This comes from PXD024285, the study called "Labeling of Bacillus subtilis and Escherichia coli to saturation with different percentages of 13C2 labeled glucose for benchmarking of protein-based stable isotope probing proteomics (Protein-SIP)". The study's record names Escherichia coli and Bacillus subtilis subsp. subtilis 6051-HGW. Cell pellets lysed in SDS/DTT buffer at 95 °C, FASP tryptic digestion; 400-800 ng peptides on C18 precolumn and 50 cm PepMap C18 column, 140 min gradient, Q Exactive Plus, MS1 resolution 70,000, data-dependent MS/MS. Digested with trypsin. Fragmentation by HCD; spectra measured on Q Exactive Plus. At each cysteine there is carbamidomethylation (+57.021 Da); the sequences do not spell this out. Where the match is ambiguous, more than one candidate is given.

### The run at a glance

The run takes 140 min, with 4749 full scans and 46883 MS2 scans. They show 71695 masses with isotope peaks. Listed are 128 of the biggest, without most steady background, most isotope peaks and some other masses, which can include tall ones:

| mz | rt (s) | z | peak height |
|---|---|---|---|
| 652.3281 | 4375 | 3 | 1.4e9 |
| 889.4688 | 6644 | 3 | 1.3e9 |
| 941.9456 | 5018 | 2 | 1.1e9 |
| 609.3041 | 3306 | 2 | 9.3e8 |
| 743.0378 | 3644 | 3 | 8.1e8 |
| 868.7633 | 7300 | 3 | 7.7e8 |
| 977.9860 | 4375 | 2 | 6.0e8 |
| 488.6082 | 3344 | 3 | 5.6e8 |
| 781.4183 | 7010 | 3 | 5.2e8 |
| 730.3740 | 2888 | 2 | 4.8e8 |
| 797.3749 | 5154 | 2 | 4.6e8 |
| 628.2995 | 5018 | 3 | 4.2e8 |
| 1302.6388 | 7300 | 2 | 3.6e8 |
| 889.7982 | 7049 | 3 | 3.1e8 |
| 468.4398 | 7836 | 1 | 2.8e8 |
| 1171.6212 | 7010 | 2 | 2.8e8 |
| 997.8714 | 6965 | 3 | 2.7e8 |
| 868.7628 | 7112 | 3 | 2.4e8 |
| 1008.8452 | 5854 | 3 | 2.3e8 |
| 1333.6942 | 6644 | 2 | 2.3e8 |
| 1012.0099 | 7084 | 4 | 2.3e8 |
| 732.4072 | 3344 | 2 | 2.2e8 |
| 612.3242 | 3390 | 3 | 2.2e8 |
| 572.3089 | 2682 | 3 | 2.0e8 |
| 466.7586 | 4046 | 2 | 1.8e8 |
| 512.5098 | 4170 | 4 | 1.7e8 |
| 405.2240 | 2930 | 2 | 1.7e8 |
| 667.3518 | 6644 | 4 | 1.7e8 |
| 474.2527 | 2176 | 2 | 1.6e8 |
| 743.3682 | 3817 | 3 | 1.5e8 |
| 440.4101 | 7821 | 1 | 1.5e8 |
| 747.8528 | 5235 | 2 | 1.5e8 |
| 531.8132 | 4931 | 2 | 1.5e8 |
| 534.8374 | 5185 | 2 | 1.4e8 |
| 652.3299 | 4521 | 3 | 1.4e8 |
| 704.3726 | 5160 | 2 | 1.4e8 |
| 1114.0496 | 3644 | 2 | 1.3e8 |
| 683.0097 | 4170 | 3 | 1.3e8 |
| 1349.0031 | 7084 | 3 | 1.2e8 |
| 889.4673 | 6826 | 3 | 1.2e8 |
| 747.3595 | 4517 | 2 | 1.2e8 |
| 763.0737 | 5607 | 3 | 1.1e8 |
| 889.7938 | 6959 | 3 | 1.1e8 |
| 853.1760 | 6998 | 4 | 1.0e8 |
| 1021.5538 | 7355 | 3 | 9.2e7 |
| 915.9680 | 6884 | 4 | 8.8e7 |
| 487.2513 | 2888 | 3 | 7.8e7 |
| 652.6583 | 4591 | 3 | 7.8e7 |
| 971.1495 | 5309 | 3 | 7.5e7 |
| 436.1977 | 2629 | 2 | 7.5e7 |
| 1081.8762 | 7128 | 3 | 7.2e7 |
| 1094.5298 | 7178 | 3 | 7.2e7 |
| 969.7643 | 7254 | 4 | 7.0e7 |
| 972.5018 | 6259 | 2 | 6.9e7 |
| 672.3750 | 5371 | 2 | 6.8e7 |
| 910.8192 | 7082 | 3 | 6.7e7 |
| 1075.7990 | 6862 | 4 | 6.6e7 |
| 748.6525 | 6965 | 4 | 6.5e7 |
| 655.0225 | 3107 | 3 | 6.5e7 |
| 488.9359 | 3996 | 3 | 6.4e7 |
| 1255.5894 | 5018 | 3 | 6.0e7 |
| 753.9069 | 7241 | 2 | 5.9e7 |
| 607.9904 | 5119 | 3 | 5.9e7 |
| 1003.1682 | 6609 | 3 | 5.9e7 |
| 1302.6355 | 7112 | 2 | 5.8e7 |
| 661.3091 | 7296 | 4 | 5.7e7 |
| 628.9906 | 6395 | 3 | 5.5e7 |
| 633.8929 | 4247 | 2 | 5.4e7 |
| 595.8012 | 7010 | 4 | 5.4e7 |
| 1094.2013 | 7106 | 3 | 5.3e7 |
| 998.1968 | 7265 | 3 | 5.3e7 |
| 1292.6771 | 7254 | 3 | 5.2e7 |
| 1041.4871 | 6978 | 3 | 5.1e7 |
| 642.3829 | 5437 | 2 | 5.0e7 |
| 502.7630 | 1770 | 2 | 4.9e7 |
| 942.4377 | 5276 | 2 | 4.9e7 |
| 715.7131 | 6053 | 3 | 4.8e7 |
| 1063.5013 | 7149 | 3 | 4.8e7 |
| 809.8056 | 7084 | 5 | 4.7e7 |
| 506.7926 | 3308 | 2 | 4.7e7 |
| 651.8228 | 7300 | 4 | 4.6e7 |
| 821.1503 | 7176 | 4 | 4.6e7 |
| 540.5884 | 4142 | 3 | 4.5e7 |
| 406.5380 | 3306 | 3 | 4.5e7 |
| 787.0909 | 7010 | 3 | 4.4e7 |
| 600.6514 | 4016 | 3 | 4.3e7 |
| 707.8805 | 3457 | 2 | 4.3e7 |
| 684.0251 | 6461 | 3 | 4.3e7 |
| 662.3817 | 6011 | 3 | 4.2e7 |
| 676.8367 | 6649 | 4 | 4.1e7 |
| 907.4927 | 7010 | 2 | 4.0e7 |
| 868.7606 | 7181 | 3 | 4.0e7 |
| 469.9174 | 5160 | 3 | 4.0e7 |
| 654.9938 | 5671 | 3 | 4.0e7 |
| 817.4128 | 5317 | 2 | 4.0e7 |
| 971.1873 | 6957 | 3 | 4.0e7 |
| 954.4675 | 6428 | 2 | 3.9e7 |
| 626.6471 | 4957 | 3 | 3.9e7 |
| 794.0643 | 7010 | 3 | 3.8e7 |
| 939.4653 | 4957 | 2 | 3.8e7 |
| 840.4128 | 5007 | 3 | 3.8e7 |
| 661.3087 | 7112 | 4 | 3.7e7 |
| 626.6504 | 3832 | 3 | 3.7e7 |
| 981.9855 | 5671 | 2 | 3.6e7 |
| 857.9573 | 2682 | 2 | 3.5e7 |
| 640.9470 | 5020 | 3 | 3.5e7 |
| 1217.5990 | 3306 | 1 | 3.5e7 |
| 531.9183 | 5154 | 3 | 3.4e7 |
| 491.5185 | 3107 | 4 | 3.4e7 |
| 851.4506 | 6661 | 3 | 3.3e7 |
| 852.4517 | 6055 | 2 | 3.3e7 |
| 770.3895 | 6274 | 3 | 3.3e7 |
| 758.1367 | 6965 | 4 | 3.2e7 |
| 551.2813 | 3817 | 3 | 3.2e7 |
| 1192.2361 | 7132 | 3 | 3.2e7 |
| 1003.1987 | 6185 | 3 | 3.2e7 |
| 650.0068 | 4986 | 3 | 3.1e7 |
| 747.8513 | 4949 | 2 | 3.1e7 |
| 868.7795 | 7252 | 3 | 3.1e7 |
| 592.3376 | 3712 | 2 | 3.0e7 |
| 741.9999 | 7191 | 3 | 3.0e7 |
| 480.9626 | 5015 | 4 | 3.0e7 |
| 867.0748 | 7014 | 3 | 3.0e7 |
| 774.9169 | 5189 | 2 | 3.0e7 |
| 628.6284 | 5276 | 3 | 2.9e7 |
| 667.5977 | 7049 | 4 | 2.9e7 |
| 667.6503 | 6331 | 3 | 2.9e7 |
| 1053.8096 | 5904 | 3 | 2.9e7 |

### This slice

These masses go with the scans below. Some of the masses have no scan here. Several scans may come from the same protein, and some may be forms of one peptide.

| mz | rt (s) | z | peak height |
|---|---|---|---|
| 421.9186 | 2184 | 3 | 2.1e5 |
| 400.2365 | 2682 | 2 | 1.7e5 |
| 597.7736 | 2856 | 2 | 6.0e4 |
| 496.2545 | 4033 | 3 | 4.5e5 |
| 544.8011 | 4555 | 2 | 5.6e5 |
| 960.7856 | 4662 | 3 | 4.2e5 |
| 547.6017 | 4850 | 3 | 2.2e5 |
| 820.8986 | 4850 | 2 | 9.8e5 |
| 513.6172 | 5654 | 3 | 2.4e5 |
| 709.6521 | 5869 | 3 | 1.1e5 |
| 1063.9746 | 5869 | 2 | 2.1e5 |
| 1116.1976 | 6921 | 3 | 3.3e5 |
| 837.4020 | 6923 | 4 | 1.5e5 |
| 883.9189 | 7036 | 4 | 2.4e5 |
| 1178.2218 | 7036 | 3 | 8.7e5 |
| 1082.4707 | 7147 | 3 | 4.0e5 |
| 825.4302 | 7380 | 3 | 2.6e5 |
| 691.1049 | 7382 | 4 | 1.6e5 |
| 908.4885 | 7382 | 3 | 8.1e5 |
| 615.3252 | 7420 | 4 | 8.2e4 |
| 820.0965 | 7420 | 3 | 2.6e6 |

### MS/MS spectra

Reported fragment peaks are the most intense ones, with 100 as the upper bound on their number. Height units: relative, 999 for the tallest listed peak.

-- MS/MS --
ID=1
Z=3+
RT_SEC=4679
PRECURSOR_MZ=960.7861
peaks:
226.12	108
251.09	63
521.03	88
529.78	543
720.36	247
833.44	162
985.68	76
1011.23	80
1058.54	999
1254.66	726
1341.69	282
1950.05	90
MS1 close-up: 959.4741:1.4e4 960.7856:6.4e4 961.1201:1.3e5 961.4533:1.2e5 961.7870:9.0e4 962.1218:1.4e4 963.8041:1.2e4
ID: AFDGDKGPNTGGMGAYSPVPQISEETVR - 0.60
Source protein: Phosphoribosylamine--glycine ligase (purD, P12039), if the peptide is right
Peak annotations: 226.12 is int. PQ, 529.78 is y9²⁺, 720.36 is y6, 833.44 is y7, 1058.54 is y9, 1254.66 is y11, 1341.69 is y12

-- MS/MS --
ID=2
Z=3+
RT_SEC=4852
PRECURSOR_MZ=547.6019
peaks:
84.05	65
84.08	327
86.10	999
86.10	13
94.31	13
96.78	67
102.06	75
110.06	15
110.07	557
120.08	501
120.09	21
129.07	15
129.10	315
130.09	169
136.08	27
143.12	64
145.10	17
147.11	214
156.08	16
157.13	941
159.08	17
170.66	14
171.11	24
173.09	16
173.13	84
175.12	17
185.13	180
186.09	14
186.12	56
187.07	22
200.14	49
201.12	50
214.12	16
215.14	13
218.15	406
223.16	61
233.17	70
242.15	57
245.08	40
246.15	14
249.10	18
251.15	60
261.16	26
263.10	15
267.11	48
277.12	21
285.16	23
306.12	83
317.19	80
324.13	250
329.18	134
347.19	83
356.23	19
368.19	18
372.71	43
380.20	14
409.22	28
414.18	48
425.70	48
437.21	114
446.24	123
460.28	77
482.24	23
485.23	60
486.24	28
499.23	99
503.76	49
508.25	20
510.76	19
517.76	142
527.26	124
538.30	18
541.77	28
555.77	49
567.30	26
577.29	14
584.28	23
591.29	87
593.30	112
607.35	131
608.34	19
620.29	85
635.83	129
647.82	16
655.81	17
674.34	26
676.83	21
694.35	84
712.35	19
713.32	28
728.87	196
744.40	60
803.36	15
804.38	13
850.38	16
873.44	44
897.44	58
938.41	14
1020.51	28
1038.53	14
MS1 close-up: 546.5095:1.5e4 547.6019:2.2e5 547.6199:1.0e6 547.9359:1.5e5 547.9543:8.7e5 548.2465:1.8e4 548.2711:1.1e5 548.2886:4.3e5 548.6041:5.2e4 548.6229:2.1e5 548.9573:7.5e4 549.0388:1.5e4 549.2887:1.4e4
ID: VANVTAFDETFEAAR - 0.90
Source protein: Phosphoribosylamine--glycine ligase (purD, P12039)
Peak annotations: 84.05 is E-H2O immonium, 102.06 is E immonium, 120.08 is F immonium, 143.12 is a2, 171.11 is b2, 175.12 is y1, 246.15 is y2, 285.16 is b3, 317.19 is y3, 446.24 is y4, 538.30 is b6-H2O, 593.30 is y5, 620.29 is y11-H2O²⁺, 694.35 is y6, 938.41 is y8
Another precursor seems to contribute: ALGEHLFEHFIEAK [z=3] - 147.11 is y1, 185.13 is b2, 218.15 is y2, 242.15 is b3, 347.19 is y3, 460.28 is y4, 508.25 is b5, 607.35 is y5, 744.40 is y6, 1020.51 is y8

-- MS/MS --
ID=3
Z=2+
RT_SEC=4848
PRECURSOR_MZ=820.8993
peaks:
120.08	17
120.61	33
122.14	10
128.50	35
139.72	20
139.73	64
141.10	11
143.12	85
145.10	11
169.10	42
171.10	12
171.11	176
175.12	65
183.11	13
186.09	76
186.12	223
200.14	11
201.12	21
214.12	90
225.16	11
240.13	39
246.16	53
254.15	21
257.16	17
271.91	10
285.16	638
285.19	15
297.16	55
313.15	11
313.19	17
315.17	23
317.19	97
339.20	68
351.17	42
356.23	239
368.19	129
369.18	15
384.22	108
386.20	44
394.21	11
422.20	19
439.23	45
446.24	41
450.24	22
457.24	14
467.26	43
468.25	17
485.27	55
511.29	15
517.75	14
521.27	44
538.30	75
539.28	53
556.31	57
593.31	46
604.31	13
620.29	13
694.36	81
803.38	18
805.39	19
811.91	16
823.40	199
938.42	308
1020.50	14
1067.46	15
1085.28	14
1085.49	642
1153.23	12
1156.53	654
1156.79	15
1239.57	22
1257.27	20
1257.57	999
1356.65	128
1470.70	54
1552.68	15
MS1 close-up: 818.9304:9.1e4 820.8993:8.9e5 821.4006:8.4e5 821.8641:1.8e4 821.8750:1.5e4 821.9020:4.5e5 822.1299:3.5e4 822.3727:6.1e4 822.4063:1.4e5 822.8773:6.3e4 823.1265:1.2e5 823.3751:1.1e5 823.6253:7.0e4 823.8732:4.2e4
Same neutral mass as scan 2, in a different charge state and at about the same time. Shared peaks include that scan's b3, y1, y2, y3, y4, y5, y6 and y8.
ID: VANVTAFDETFEAAR - 0.99
Source protein: Phosphoribosylamine--glycine ligase (purD, P12039)
Peak annotations: 120.08 is F immonium, 143.12 is a2, 171.11 is b2, 175.12 is y1, 183.11 is int. VT-H2O, 186.09 is int. AN, 186.12 is int. NV-CO, 201.12 is int. VT, 214.12 is int. NV, 246.16 is y2, 257.16 is a3, 285.16 is b3, 297.16 is int. NVT-H2O, 315.17 is int. NVT, 317.19 is y3, 356.23 is a4, 384.22 is b4, 386.20 is int. ANVT, 446.24 is y4, 467.26 is b5-H2O, 468.25 is b5-NH3, 485.27 is b5, 538.30 is b6-H2O, 539.28 is b6-NH3, 556.31 is b6, 593.31 is y5, 694.36 is y6, 805.39 is y7-H2O, 823.40 is y7, 938.42 is y8, 1085.49 is y9, 1156.53 is y10, 1239.57 is y11-H2O, 1257.57 is y11, 1356.65 is y12, 1470.70 is y13

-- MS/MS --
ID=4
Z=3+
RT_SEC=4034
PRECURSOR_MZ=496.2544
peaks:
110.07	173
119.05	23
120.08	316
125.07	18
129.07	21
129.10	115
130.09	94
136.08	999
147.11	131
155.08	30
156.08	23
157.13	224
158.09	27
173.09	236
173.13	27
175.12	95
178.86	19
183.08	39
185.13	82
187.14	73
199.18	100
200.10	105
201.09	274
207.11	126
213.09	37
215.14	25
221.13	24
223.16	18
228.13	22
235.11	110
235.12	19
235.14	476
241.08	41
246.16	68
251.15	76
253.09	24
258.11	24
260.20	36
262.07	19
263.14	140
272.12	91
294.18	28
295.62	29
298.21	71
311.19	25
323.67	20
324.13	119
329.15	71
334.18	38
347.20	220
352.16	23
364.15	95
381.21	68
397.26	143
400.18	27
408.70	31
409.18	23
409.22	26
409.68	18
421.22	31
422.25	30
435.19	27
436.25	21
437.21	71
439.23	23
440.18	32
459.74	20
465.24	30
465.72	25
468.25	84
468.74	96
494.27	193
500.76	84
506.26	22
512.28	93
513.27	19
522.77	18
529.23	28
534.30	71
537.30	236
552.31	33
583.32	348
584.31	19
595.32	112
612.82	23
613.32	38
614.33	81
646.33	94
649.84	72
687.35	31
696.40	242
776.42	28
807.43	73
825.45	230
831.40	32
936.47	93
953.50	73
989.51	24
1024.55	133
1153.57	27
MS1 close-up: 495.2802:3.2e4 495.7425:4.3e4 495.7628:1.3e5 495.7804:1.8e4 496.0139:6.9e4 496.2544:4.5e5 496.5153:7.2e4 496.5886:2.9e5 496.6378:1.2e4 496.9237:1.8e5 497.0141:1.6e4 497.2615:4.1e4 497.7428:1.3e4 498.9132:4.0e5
ID: VYAEAQEIADHLK - 0.99
Source protein: Cell division protein SepF (sepF, O31728)
Peak annotations: 110.07 is H immonium, 129.10 is y1-H2O, 130.09 is y1-NH3, 136.08 is Y immonium, 147.11 is y1, 157.13 is int. IA-CO, 173.09 is int. AE-CO, 183.08 is int. AE-H2O, 185.13 is int. IA, 200.10 is int. AQ, 201.09 is int. AE, 207.11 is int. YA-CO, 223.16 is int. HL-CO, 235.11 is int. YA, 235.14 is a2, 251.15 is int. HL, 253.09 is int. DH, 258.11 is int. QE, 260.20 is y2, 263.14 is b2, 272.12 is int. AEA, 324.13 is int. ADH, 329.15 is int. EAQ, 334.18 is b3, 364.15 is int. YAE, 397.26 is y3, 400.18 is int. AEAQ, 435.19 is int. YAEA, 437.21 is int. IADH, 468.25 is y8-H2O²⁺, 468.74 is y8-NH3²⁺, 494.27 is y4-H2O, 512.28 is y4, 583.32 is y5, 612.82 is y11²⁺, 696.40 is y6, 807.43 is y7-H2O, 825.45 is y7, 936.47 is y8-NH3, 953.50 is y8, 1024.55 is y9, 1153.57 is y10

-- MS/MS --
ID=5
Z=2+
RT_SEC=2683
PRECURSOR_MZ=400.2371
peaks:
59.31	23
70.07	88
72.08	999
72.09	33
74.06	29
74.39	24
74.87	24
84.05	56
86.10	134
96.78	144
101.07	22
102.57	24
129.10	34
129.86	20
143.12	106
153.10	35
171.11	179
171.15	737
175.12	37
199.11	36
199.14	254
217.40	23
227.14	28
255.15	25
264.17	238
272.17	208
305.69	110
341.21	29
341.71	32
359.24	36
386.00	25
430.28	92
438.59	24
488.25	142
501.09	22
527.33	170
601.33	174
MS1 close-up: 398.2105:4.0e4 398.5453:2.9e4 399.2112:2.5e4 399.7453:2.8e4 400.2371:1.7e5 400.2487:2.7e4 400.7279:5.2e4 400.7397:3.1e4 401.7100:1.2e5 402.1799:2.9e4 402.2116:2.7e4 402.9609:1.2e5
ID: VVLSEPR - 0.95
Source protein: Cell division protein SepF (sepF, O31728)
Peak annotations: 70.07 is P immonium, 72.08 is V immonium, 84.05 is E-H2O immonium, 86.10 is L/I immonium, 171.15 is a2, 175.12 is y1, 199.14 is b2, 255.15 is y2-NH3, 272.17 is y2, 488.25 is y4, 601.33 is y5

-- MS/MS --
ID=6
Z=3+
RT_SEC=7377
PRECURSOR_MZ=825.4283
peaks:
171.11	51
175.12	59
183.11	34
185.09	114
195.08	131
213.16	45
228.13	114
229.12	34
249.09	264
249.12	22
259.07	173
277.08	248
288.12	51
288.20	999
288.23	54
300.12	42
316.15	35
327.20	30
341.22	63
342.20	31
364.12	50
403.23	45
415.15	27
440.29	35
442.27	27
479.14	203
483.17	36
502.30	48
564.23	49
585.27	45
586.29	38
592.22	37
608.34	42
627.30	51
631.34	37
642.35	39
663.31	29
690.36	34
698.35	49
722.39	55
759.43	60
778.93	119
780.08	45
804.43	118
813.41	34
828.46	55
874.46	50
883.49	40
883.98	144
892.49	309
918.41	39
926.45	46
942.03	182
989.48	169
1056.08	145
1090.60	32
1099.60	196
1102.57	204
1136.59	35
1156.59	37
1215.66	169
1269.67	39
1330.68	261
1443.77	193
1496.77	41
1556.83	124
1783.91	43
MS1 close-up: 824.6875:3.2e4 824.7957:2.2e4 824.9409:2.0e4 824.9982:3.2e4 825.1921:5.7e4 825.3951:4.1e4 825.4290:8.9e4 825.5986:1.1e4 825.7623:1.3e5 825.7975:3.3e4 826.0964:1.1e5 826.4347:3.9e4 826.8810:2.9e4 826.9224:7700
ID: M[+15.9949]ESDLVQVLLDLLDDKEVDLR - 0.99
Source protein: Phosphoribosylamine--glycine ligase (purD, P12039)
Peak annotations: 175.12 is y1, 213.16 is int. LV, 228.13 is int. VQ, 229.12 is int. DL, 249.09 is a2, 259.07 is b2-H2O, 277.08 is b2, 288.20 is y2, 300.12 is b3-CH4SO, 316.15 is int. SDL, 327.20 is int. VQV, 341.22 is int. LVQ, 342.20 is int. LLD, 364.12 is b3, 403.23 is y3, 415.15 is b4-CH4SO, 440.29 is int. LVQV, 479.14 is b4, 502.30 is y4, 564.23 is a5, 592.22 is b5, 608.34 is y10²⁺, 627.30 is b6-CH4SO, 631.34 is y5, 722.39 is y12²⁺, 759.43 is y6, 778.93 is y13²⁺, 828.46 is y14²⁺, 874.46 is y7, 883.49 is y15-H2O²⁺, 883.98 is y15-NH3²⁺, 892.49 is y15²⁺, 918.41 is b8, 942.03 is y16²⁺, 989.48 is y8, 1056.08 is y18²⁺, 1090.60 is y19-H2O²⁺, 1099.60 is y19²⁺, 1102.57 is y9, 1215.66 is y10, 1330.68 is y11, 1443.77 is y12, 1556.83 is y13

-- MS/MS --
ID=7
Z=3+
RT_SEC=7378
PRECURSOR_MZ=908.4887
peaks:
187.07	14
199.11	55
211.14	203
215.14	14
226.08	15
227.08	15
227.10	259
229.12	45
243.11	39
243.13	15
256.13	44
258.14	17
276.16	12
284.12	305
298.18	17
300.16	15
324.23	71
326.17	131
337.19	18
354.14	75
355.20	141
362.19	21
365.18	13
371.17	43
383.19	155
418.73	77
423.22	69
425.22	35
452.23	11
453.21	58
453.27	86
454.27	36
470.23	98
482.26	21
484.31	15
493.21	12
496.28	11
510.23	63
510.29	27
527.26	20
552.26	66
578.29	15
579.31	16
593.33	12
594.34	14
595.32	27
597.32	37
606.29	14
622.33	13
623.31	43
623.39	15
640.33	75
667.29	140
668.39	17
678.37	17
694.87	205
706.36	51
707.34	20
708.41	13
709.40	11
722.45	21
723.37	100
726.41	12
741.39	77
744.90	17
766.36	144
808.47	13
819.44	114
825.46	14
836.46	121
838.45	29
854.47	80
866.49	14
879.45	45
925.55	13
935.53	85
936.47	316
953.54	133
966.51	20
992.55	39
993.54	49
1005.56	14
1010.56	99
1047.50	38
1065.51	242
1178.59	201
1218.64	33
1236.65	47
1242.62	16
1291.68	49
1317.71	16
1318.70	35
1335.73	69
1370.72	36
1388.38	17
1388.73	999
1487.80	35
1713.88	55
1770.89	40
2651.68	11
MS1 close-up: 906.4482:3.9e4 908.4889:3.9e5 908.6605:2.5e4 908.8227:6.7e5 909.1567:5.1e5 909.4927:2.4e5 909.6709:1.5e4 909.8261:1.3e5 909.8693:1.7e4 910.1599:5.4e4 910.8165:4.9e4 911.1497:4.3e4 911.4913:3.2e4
ID: QNQVGLTIVGPEVPLIEGLVDEFEK - 0.99
Source protein: Phosphoribosylamine--glycine ligase (purD, P12039)
Peak annotations: 187.07 is int. EG, 199.11 is int. PE-CO, 211.14 is int. PL, 215.14 is int. LT, 226.08 is b2-NH3, 227.10 is int. PE, 229.12 is int. EV, 243.11 is b2, 243.13 is int. IE, 258.14 is y2-H2O, 276.16 is y2, 284.12 is int. GPE, 300.16 is int. IEG, 324.23 is int. PLI, 326.17 is int. PEV, 354.14 is b3-NH3, 371.17 is b3, 383.19 is int. VGPE, 423.22 is y3, 452.23 is b4-H2O, 453.21 is b4-NH3, 453.27 is int. PLIE, 470.23 is b4, 510.23 is b5-NH3, 510.29 is int. PLIEG, 527.26 is b5, 552.26 is y4, 622.33 is b6-H2O, 623.31 is b6-NH3, 640.33 is b6, 667.29 is y5, 694.87 is y12²⁺, 723.37 is b7-H2O, 741.39 is b7, 766.36 is y6, 836.46 is b8-H2O, 854.47 is b8, 879.45 is y7, 925.55 is a9, 935.53 is b9-H2O, 936.47 is y8, 953.54 is b9, 992.55 is b10-H2O, 993.54 is b10-NH3, 1010.56 is b10, 1047.50 is y9-H2O, 1065.51 is y9, 1178.59 is y10, 1218.64 is b12-H2O, 1236.65 is b12, 1291.68 is y11, 1317.71 is b13-H2O, 1318.70 is b13-NH3, 1335.73 is b13, 1370.72 is y12-H2O, 1388.73 is y12, 1487.80 is y13, 1713.88 is y15

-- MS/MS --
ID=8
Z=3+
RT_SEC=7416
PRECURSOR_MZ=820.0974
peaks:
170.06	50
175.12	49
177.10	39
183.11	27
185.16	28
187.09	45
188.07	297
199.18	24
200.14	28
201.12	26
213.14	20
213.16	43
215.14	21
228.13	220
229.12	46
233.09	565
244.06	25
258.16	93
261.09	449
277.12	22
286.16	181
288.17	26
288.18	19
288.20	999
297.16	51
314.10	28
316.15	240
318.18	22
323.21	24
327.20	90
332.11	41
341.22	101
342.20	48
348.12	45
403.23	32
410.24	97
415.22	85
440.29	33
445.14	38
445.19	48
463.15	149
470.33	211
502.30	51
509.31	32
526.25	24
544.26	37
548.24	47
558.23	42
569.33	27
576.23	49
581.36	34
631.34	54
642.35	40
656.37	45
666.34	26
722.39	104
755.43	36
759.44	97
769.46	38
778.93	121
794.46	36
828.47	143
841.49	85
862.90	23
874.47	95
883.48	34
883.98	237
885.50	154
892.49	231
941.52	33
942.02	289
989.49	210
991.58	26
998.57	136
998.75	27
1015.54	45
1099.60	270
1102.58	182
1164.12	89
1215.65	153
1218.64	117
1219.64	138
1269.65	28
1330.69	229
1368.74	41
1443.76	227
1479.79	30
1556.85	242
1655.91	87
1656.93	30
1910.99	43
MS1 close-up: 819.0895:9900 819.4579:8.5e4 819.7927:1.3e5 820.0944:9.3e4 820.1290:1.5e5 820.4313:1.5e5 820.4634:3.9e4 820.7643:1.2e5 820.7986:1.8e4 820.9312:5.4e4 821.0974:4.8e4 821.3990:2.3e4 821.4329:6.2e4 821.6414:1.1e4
Relative to scan 6, the neutral mass is about 15.99 Da lighter. The peaks in common include that scan's y12, y12²⁺, y13, y13²⁺, y14²⁺, y15²⁺, y16²⁺ and y19²⁺. Shifted by that mass: that scan's b2 to 261.09, b3 to 348.12, b4 to 463.15, b5 to 576.23.
ID: MESDLVQVLLDLLDDKEVDLR - 0.99
Source protein: Phosphoribosylamine--glycine ligase (purD, P12039)
Peak annotations: 175.12 is y1, 185.16 is int. LV-CO, 200.14 is int. VQ-CO, 201.12 is int. DL-CO, 213.16 is int. LV, 228.13 is int. VQ, 229.12 is int. DL, 233.09 is a2, 261.09 is b2, 288.20 is y2, 314.10 is int. ESD-H2O, 316.15 is int. SDL, 327.20 is int. VQV, 332.11 is int. ESD, 341.22 is int. LVQ, 342.20 is int. LLD, 348.12 is b3, 403.23 is y3, 415.22 is int. SDLV, 440.29 is int. LVQV, 445.14 is b4-H2O, 445.19 is int. ESDL, 463.15 is b4, 502.30 is y4, 558.23 is b5-H2O, 576.23 is b5, 631.34 is y5, 722.39 is y12²⁺, 759.44 is y6, 778.93 is y13²⁺, 828.47 is y14²⁺, 874.47 is y7, 883.48 is y15-H2O²⁺, 883.98 is y15-NH3²⁺, 892.49 is y15²⁺, 942.02 is y16²⁺, 989.49 is y8, 998.57 is y17²⁺, 1099.60 is y19²⁺, 1102.58 is y9, 1164.12 is y20²⁺, 1215.65 is y10, 1330.69 is y11, 1443.76 is y12, 1556.85 is y13, 1655.91 is y14

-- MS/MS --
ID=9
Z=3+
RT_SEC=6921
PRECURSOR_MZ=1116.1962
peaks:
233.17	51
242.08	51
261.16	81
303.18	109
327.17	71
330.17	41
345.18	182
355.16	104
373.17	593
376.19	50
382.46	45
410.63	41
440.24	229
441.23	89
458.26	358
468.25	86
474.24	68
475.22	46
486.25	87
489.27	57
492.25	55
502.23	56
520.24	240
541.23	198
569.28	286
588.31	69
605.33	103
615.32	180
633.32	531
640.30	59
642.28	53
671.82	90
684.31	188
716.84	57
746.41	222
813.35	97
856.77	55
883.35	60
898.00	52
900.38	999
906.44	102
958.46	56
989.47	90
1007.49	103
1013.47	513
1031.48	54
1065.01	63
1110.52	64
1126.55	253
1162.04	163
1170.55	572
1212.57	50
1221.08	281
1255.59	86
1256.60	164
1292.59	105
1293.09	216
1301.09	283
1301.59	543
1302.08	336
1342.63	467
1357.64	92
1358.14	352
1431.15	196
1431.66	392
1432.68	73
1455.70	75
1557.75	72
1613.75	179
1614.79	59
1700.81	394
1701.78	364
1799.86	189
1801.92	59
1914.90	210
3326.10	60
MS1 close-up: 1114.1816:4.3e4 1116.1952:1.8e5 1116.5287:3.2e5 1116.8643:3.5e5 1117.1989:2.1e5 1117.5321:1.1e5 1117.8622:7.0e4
ID: IGSDIFLCTPDNVDVSGTISELISEDEHQR - 0.99
Source protein: Cell division protein SepF (sepF, O31728)
Peak annotations: 233.17 is int. IF-CO, 261.16 is int. IF, 303.18 is y2, 330.17 is int. ISE, 345.18 is a4, 355.16 is b4-H2O, 373.17 is b4, 376.19 is int. DIF, 440.24 is y3, 458.26 is a5, 468.25 is b5-H2O, 486.25 is b5, 489.27 is int. DIFL, 541.23 is int. PDNVD, 569.28 is y4, 605.33 is a6, 615.32 is b6-H2O, 633.32 is b6, 640.30 is int. PDNVDV, 671.82 is y11²⁺, 684.31 is y5, 746.41 is b7, 813.35 is y6, 883.35 is y7-NH3, 900.38 is y7, 906.44 is b8, 989.47 is b9-H2O, 1007.49 is b9, 1013.47 is y8, 1110.52 is parent-NH3³⁺, 1126.55 is y9, 1162.04 is y21-NH3²⁺, 1170.55 is y21²⁺, 1212.57 is y22-NH3²⁺, 1221.08 is y22²⁺, 1255.59 is y10, 1292.59 is y23-NH3²⁺, 1293.09 is y23-NH3²⁺+i, 1301.09 is y23²⁺, 1301.59 is y23²⁺+i, 1342.63 is y11, 1357.64 is y24²⁺, 1431.15 is y25²⁺, 1431.66 is y25²⁺+i, 1432.68 is b13, 1455.70 is y12, 1613.75 is y14, 1700.81 is y15, 1799.86 is y16, 1914.90 is y17

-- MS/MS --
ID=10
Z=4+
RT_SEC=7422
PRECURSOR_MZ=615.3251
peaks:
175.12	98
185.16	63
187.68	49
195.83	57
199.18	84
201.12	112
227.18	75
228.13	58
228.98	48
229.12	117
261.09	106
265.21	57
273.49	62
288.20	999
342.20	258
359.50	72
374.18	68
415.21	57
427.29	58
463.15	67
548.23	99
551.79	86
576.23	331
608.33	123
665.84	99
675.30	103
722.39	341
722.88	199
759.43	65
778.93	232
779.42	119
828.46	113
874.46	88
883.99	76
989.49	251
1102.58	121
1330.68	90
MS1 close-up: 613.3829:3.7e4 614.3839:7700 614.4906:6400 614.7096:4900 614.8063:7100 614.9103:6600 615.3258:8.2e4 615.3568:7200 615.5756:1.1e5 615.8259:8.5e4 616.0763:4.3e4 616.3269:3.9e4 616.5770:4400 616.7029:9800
The same neutral mass as scan 8, in a different charge state and at about the same time. Recurring here: that scan's y6, y7, y8, y9, y11, y12²⁺, y13²⁺ and y14²⁺.
ID: MESDLVQVLLDLLDDKEVDLR - 0.99
Source protein: Phosphoribosylamine--glycine ligase (purD, P12039)
Peak annotations: 175.12 is y1, 199.18 is int. LL-CO, 201.12 is int. DL-CO, 227.18 is int. LL, 228.13 is int. VQ, 229.12 is int. DL, 261.09 is b2, 288.20 is y2, 342.20 is int. LLD, 415.21 is int. SDLV, 463.15 is b4, 551.79 is y9²⁺, 576.23 is b5, 608.33 is y10²⁺, 665.84 is y11²⁺, 675.30 is b6, 722.39 is y12²⁺, 759.43 is y6, 778.93 is y13²⁺, 828.46 is y14²⁺, 874.46 is y7, 883.99 is y15-NH3²⁺, 989.49 is y8, 1102.58 is y9, 1330.68 is y11

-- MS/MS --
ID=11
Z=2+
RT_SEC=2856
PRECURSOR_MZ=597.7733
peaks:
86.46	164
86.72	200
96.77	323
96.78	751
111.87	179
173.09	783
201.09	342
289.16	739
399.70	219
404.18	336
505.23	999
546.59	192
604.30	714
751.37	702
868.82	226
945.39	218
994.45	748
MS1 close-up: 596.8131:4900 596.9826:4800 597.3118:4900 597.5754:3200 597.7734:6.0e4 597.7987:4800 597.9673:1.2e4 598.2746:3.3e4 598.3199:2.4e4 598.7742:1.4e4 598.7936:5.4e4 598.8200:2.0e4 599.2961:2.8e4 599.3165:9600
ID: AEGGEFVTN[+0.9840]GGR - 0.99
Source protein: Phosphoribosylamine--glycine ligase (purD, P12039)
Peak annotations: 173.09 is a2, 201.09 is b2, 289.16 is y3, 404.18 is y4, 505.23 is y5, 604.30 is y6, 751.37 is y7, 945.39 is b10-H2O, 994.45 is y10

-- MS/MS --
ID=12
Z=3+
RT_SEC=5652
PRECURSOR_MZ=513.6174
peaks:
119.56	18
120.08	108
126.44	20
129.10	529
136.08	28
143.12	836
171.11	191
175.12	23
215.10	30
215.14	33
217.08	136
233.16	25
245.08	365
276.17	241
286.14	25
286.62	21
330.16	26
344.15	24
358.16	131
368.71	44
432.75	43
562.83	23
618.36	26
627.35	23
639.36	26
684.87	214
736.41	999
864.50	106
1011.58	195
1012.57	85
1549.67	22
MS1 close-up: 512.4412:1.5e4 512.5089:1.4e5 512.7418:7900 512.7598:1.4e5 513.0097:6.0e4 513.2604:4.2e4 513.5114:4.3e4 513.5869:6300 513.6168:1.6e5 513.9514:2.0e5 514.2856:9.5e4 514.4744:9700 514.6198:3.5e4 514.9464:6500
ID: AVDEIFKPGLFFR - 0.99
Source protein: Phosphoribosylamine--glycine ligase (purD, P12039)
Peak annotations: 120.08 is F immonium, 143.12 is a2, 171.11 is b2, 175.12 is y1, 215.10 is int. VD, 217.08 is int. DE-CO, 245.08 is int. DE, 276.17 is int. FK, 286.14 is b3, 344.15 is int. VDE, 358.16 is int. DEI, 368.71 is y6²⁺, 432.75 is y7²⁺, 562.83 is y9²⁺, 618.36 is y10-H2O²⁺, 627.35 is y10²⁺, 639.36 is y5, 684.87 is y11²⁺, 736.41 is y6, 864.50 is y7, 1011.58 is y8

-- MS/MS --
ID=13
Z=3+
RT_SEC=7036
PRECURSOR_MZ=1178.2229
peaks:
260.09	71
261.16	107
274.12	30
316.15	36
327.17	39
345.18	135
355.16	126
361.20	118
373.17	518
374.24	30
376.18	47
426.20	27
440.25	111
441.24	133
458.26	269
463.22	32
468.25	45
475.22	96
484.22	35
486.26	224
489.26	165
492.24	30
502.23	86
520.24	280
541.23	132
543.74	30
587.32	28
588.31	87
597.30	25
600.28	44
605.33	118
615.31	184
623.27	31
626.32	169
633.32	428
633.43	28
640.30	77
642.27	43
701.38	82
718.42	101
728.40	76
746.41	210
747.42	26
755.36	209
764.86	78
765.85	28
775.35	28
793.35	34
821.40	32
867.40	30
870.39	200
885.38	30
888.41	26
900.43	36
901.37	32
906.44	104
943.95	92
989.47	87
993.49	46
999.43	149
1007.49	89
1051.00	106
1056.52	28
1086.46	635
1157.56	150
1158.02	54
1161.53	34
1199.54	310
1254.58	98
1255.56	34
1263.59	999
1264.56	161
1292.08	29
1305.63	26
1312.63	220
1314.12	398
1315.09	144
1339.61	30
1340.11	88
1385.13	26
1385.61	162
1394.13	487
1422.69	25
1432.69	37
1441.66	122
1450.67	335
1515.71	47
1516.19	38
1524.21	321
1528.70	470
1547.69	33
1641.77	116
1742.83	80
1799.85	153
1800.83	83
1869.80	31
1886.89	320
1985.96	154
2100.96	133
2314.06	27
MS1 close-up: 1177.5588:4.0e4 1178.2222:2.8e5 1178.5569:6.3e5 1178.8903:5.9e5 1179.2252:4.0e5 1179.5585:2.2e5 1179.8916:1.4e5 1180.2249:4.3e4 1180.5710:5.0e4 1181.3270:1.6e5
Relative to scan 9, the neutral mass is about 186.08 Da heavier. Shared peaks include scan 9's b4, b5, b6, b7, b8, b9 and b13. Moved by the same mass: scan 9's y2 to 489.26 (y3 here), y3 to 626.32 (y4 here), y4 to 755.36 (y5 here), y5 to 870.39 (y6 here), y6 to 999.43 (y7 here).
ID: IGSDIFLCTPDNVDVSGTISELISEDEHQRW - 0.99
Source protein: Cell division protein SepF (sepF, O31728)
Peak annotations: 260.09 is int. GSD, 261.16 is int. IF, 274.12 is int. LC, 316.15 is int. SDI, 345.18 is a4, 355.16 is b4-H2O, 361.20 is y2, 373.17 is b4, 374.24 is int. IFL, 376.18 is int. DIF, 426.20 is int. PDNV, 458.26 is a5, 463.22 is int. SDIF, 468.25 is b5-H2O, 486.26 is b5, 489.26 is y3, 541.23 is int. PDNVD, 543.74 is y8²⁺, 600.28 is y9²⁺, 605.33 is a6, 615.31 is b6-H2O, 626.32 is y4, 633.32 is b6, 718.42 is a7, 728.40 is b7-H2O, 746.41 is b7, 755.36 is y5, 764.86 is y12²⁺, 821.40 is y13²⁺, 870.39 is y6, 900.43 is y15²⁺, 906.44 is b8, 943.95 is y16²⁺, 989.47 is b9-H2O, 993.49 is y17²⁺, 999.43 is y7, 1007.49 is b9, 1051.00 is y18²⁺, 1086.46 is y8, 1157.56 is y20²⁺, 1199.54 is y9, 1254.58 is y22-H2O²⁺, 1263.59 is y22²⁺, 1312.63 is y10, 1314.12 is y23²⁺, 1385.13 is y24-H2O²⁺, 1385.61 is y24-NH3²⁺, 1394.13 is y24²⁺, 1432.69 is b13, 1441.66 is y11, 1450.67 is y25²⁺, 1515.71 is y26-NH3²⁺, 1524.21 is y26²⁺, 1528.70 is y12, 1547.69 is b14, 1641.77 is y13, 1742.83 is y14, 1799.85 is y15, 1886.89 is y16, 1985.96 is y17, 2100.96 is y18, 2314.06 is y20

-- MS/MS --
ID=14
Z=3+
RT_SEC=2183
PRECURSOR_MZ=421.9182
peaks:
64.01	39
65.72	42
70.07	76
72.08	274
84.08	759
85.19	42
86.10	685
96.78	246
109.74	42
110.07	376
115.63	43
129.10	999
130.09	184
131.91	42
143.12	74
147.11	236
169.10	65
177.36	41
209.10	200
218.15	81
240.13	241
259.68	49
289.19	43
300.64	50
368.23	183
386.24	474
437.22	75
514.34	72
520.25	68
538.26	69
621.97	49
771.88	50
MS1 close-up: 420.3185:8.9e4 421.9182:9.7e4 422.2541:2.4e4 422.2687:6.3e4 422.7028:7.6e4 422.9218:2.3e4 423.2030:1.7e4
ID: HAVETIVKPAAK - 0.99
Source protein: Phosphoribosylamine--glycine ligase (purD, P12039)
Peak annotations: 70.07 is P immonium, 72.08 is V immonium, 84.08 is K-NH3 immonium, 86.10 is L/I immonium, 110.07 is H immonium, 129.10 is y1-H2O, 130.09 is y1-NH3, 147.11 is y1, 169.10 is int. PA, 209.10 is b2, 218.15 is y2, 240.13 is int. PAA, 289.19 is y3, 368.23 is y4-H2O, 386.24 is y4, 437.22 is b4, 514.34 is y5, 520.25 is b5-H2O, 538.26 is b5

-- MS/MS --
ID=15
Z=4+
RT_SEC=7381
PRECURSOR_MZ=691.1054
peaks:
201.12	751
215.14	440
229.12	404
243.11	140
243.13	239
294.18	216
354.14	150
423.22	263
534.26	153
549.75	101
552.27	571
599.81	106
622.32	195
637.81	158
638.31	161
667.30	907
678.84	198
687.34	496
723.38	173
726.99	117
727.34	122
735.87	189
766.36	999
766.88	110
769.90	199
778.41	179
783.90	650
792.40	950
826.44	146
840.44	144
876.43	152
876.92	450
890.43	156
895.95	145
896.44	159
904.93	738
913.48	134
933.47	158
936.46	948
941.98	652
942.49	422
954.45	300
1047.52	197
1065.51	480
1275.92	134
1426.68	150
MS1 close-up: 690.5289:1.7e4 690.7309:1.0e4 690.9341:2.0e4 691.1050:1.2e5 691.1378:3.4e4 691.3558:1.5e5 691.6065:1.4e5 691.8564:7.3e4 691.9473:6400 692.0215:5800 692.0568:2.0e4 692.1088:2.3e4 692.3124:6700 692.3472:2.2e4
ID: QNQVGLTIVGPEVPLIEGLVDEFEK plus a calcium ion in place of two protons (+37.947 Da), site not determined - 0.40
Source protein: Phosphoribosylamine--glycine ligase (purD, P12039), if the peptide is right
Peak annotations: 215.14 is int. LT, 243.11 is b2, 243.13 is int. IE, 354.14 is b3-NH3, 423.22 is y3, 534.26 is y4-H2O, 552.27 is y4, 622.32 is b6-H2O, 667.30 is y5, 687.34 is int. PE[+37.9469]VPLI, 723.38 is b7-H2O, 766.36 is y6, 876.43 is y15²⁺, 896.44 is y16-NH3²⁺, 904.93 is y16²⁺, 936.46 is y8, 954.45 is y17²⁺, 1047.52 is y9-H2O, 1065.51 is y9

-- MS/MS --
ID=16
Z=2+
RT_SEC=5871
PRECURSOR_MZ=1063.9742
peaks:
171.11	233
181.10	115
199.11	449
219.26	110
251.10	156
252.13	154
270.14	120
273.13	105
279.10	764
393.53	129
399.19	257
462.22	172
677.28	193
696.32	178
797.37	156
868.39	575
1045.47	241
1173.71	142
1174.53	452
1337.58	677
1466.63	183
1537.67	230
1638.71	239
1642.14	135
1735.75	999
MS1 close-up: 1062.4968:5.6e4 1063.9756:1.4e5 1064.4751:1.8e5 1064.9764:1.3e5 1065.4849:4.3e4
ID: YDIPTAEYETFTSFDEAK - 0.99
Source protein: Phosphoribosylamine--glycine ligase (purD, P12039)
Peak annotations: 171.11 is int. PT-CO, 181.10 is int. PT-H2O, 199.11 is int. PT, 251.10 is a2, 252.13 is int. PTA-H2O, 270.14 is int. PTA, 279.10 is b2, 399.19 is int. PTAE, 462.22 is y4, 696.32 is y6, 797.37 is y7, 868.39 is y15²⁺, 1045.47 is y9, 1174.53 is y10, 1337.58 is y11, 1466.63 is y12, 1537.67 is y13, 1638.71 is y14, 1735.75 is y15

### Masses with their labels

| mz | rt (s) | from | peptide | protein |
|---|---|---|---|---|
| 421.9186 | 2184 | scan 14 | HAVETIVKPAAK | purD |
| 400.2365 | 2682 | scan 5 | VVLSEPR | sepF |
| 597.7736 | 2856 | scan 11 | AEGGEFVTN[+0.9840]GGR | purD |
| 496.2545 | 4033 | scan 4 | VYAEAQEIADHLK | sepF |
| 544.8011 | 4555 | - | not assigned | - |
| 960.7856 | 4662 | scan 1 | AFDGDKGPNTGGMGAYSPVPQISEETVR (uncertain) | purD, if the peptide is right |
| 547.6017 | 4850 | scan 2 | VANVTAFDETFEAAR | purD |
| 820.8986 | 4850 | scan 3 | VANVTAFDETFEAAR | purD |
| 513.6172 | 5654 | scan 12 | AVDEIFKPGLFFR | purD |
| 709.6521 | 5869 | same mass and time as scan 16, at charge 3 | YDIPTAEYETFTSFDEAK | purD |
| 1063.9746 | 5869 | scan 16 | YDIPTAEYETFTSFDEAK | purD |
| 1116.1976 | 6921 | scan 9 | IGSDIFLCTPDNVDVSGTISELISEDEHQR | sepF |
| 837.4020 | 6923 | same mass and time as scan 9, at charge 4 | IGSDIFLCTPDNVDVSGTISELISEDEHQR | sepF |
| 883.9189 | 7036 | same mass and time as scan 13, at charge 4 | IGSDIFLCTPDNVDVSGTISELISEDEHQRW | sepF |
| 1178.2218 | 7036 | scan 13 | IGSDIFLCTPDNVDVSGTISELISEDEHQRW | sepF |
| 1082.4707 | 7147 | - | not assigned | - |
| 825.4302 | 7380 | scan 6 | M[+15.9949]ESDLVQVLLDLLDDKEVDLR | purD |
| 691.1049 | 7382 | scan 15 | QNQVGLTIVGPEVPLIEGLVDEFEK, carrying a calcium ion in place of two protons (+37.947 Da) at an undetermined site (only a guess) | purD, if the peptide is right |
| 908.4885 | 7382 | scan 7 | QNQVGLTIVGPEVPLIEGLVDEFEK | purD |
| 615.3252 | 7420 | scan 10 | MESDLVQVLLDLLDDKEVDLR | purD |
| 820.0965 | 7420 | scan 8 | MESDLVQVLLDLLDDKEVDLR | purD |

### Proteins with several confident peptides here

- Scans 2, 3, 6, 7, 8, 10, 11, 12, 14 and 16: 7 peptides of Phosphoribosylamine--glycine ligase (purD, P12039). These scans cover residues 60-84, 113-130, 244-255, 300-320, 365-391 and 397-409 of its 422 residues. Scans 1 and 15 may belong here too.
- Scans 4, 5, 9 and 13: 4 peptides of Cell division protein SepF (sepF, O31728). These scans cover residues 64-83 and 121-151 of its 151 residues.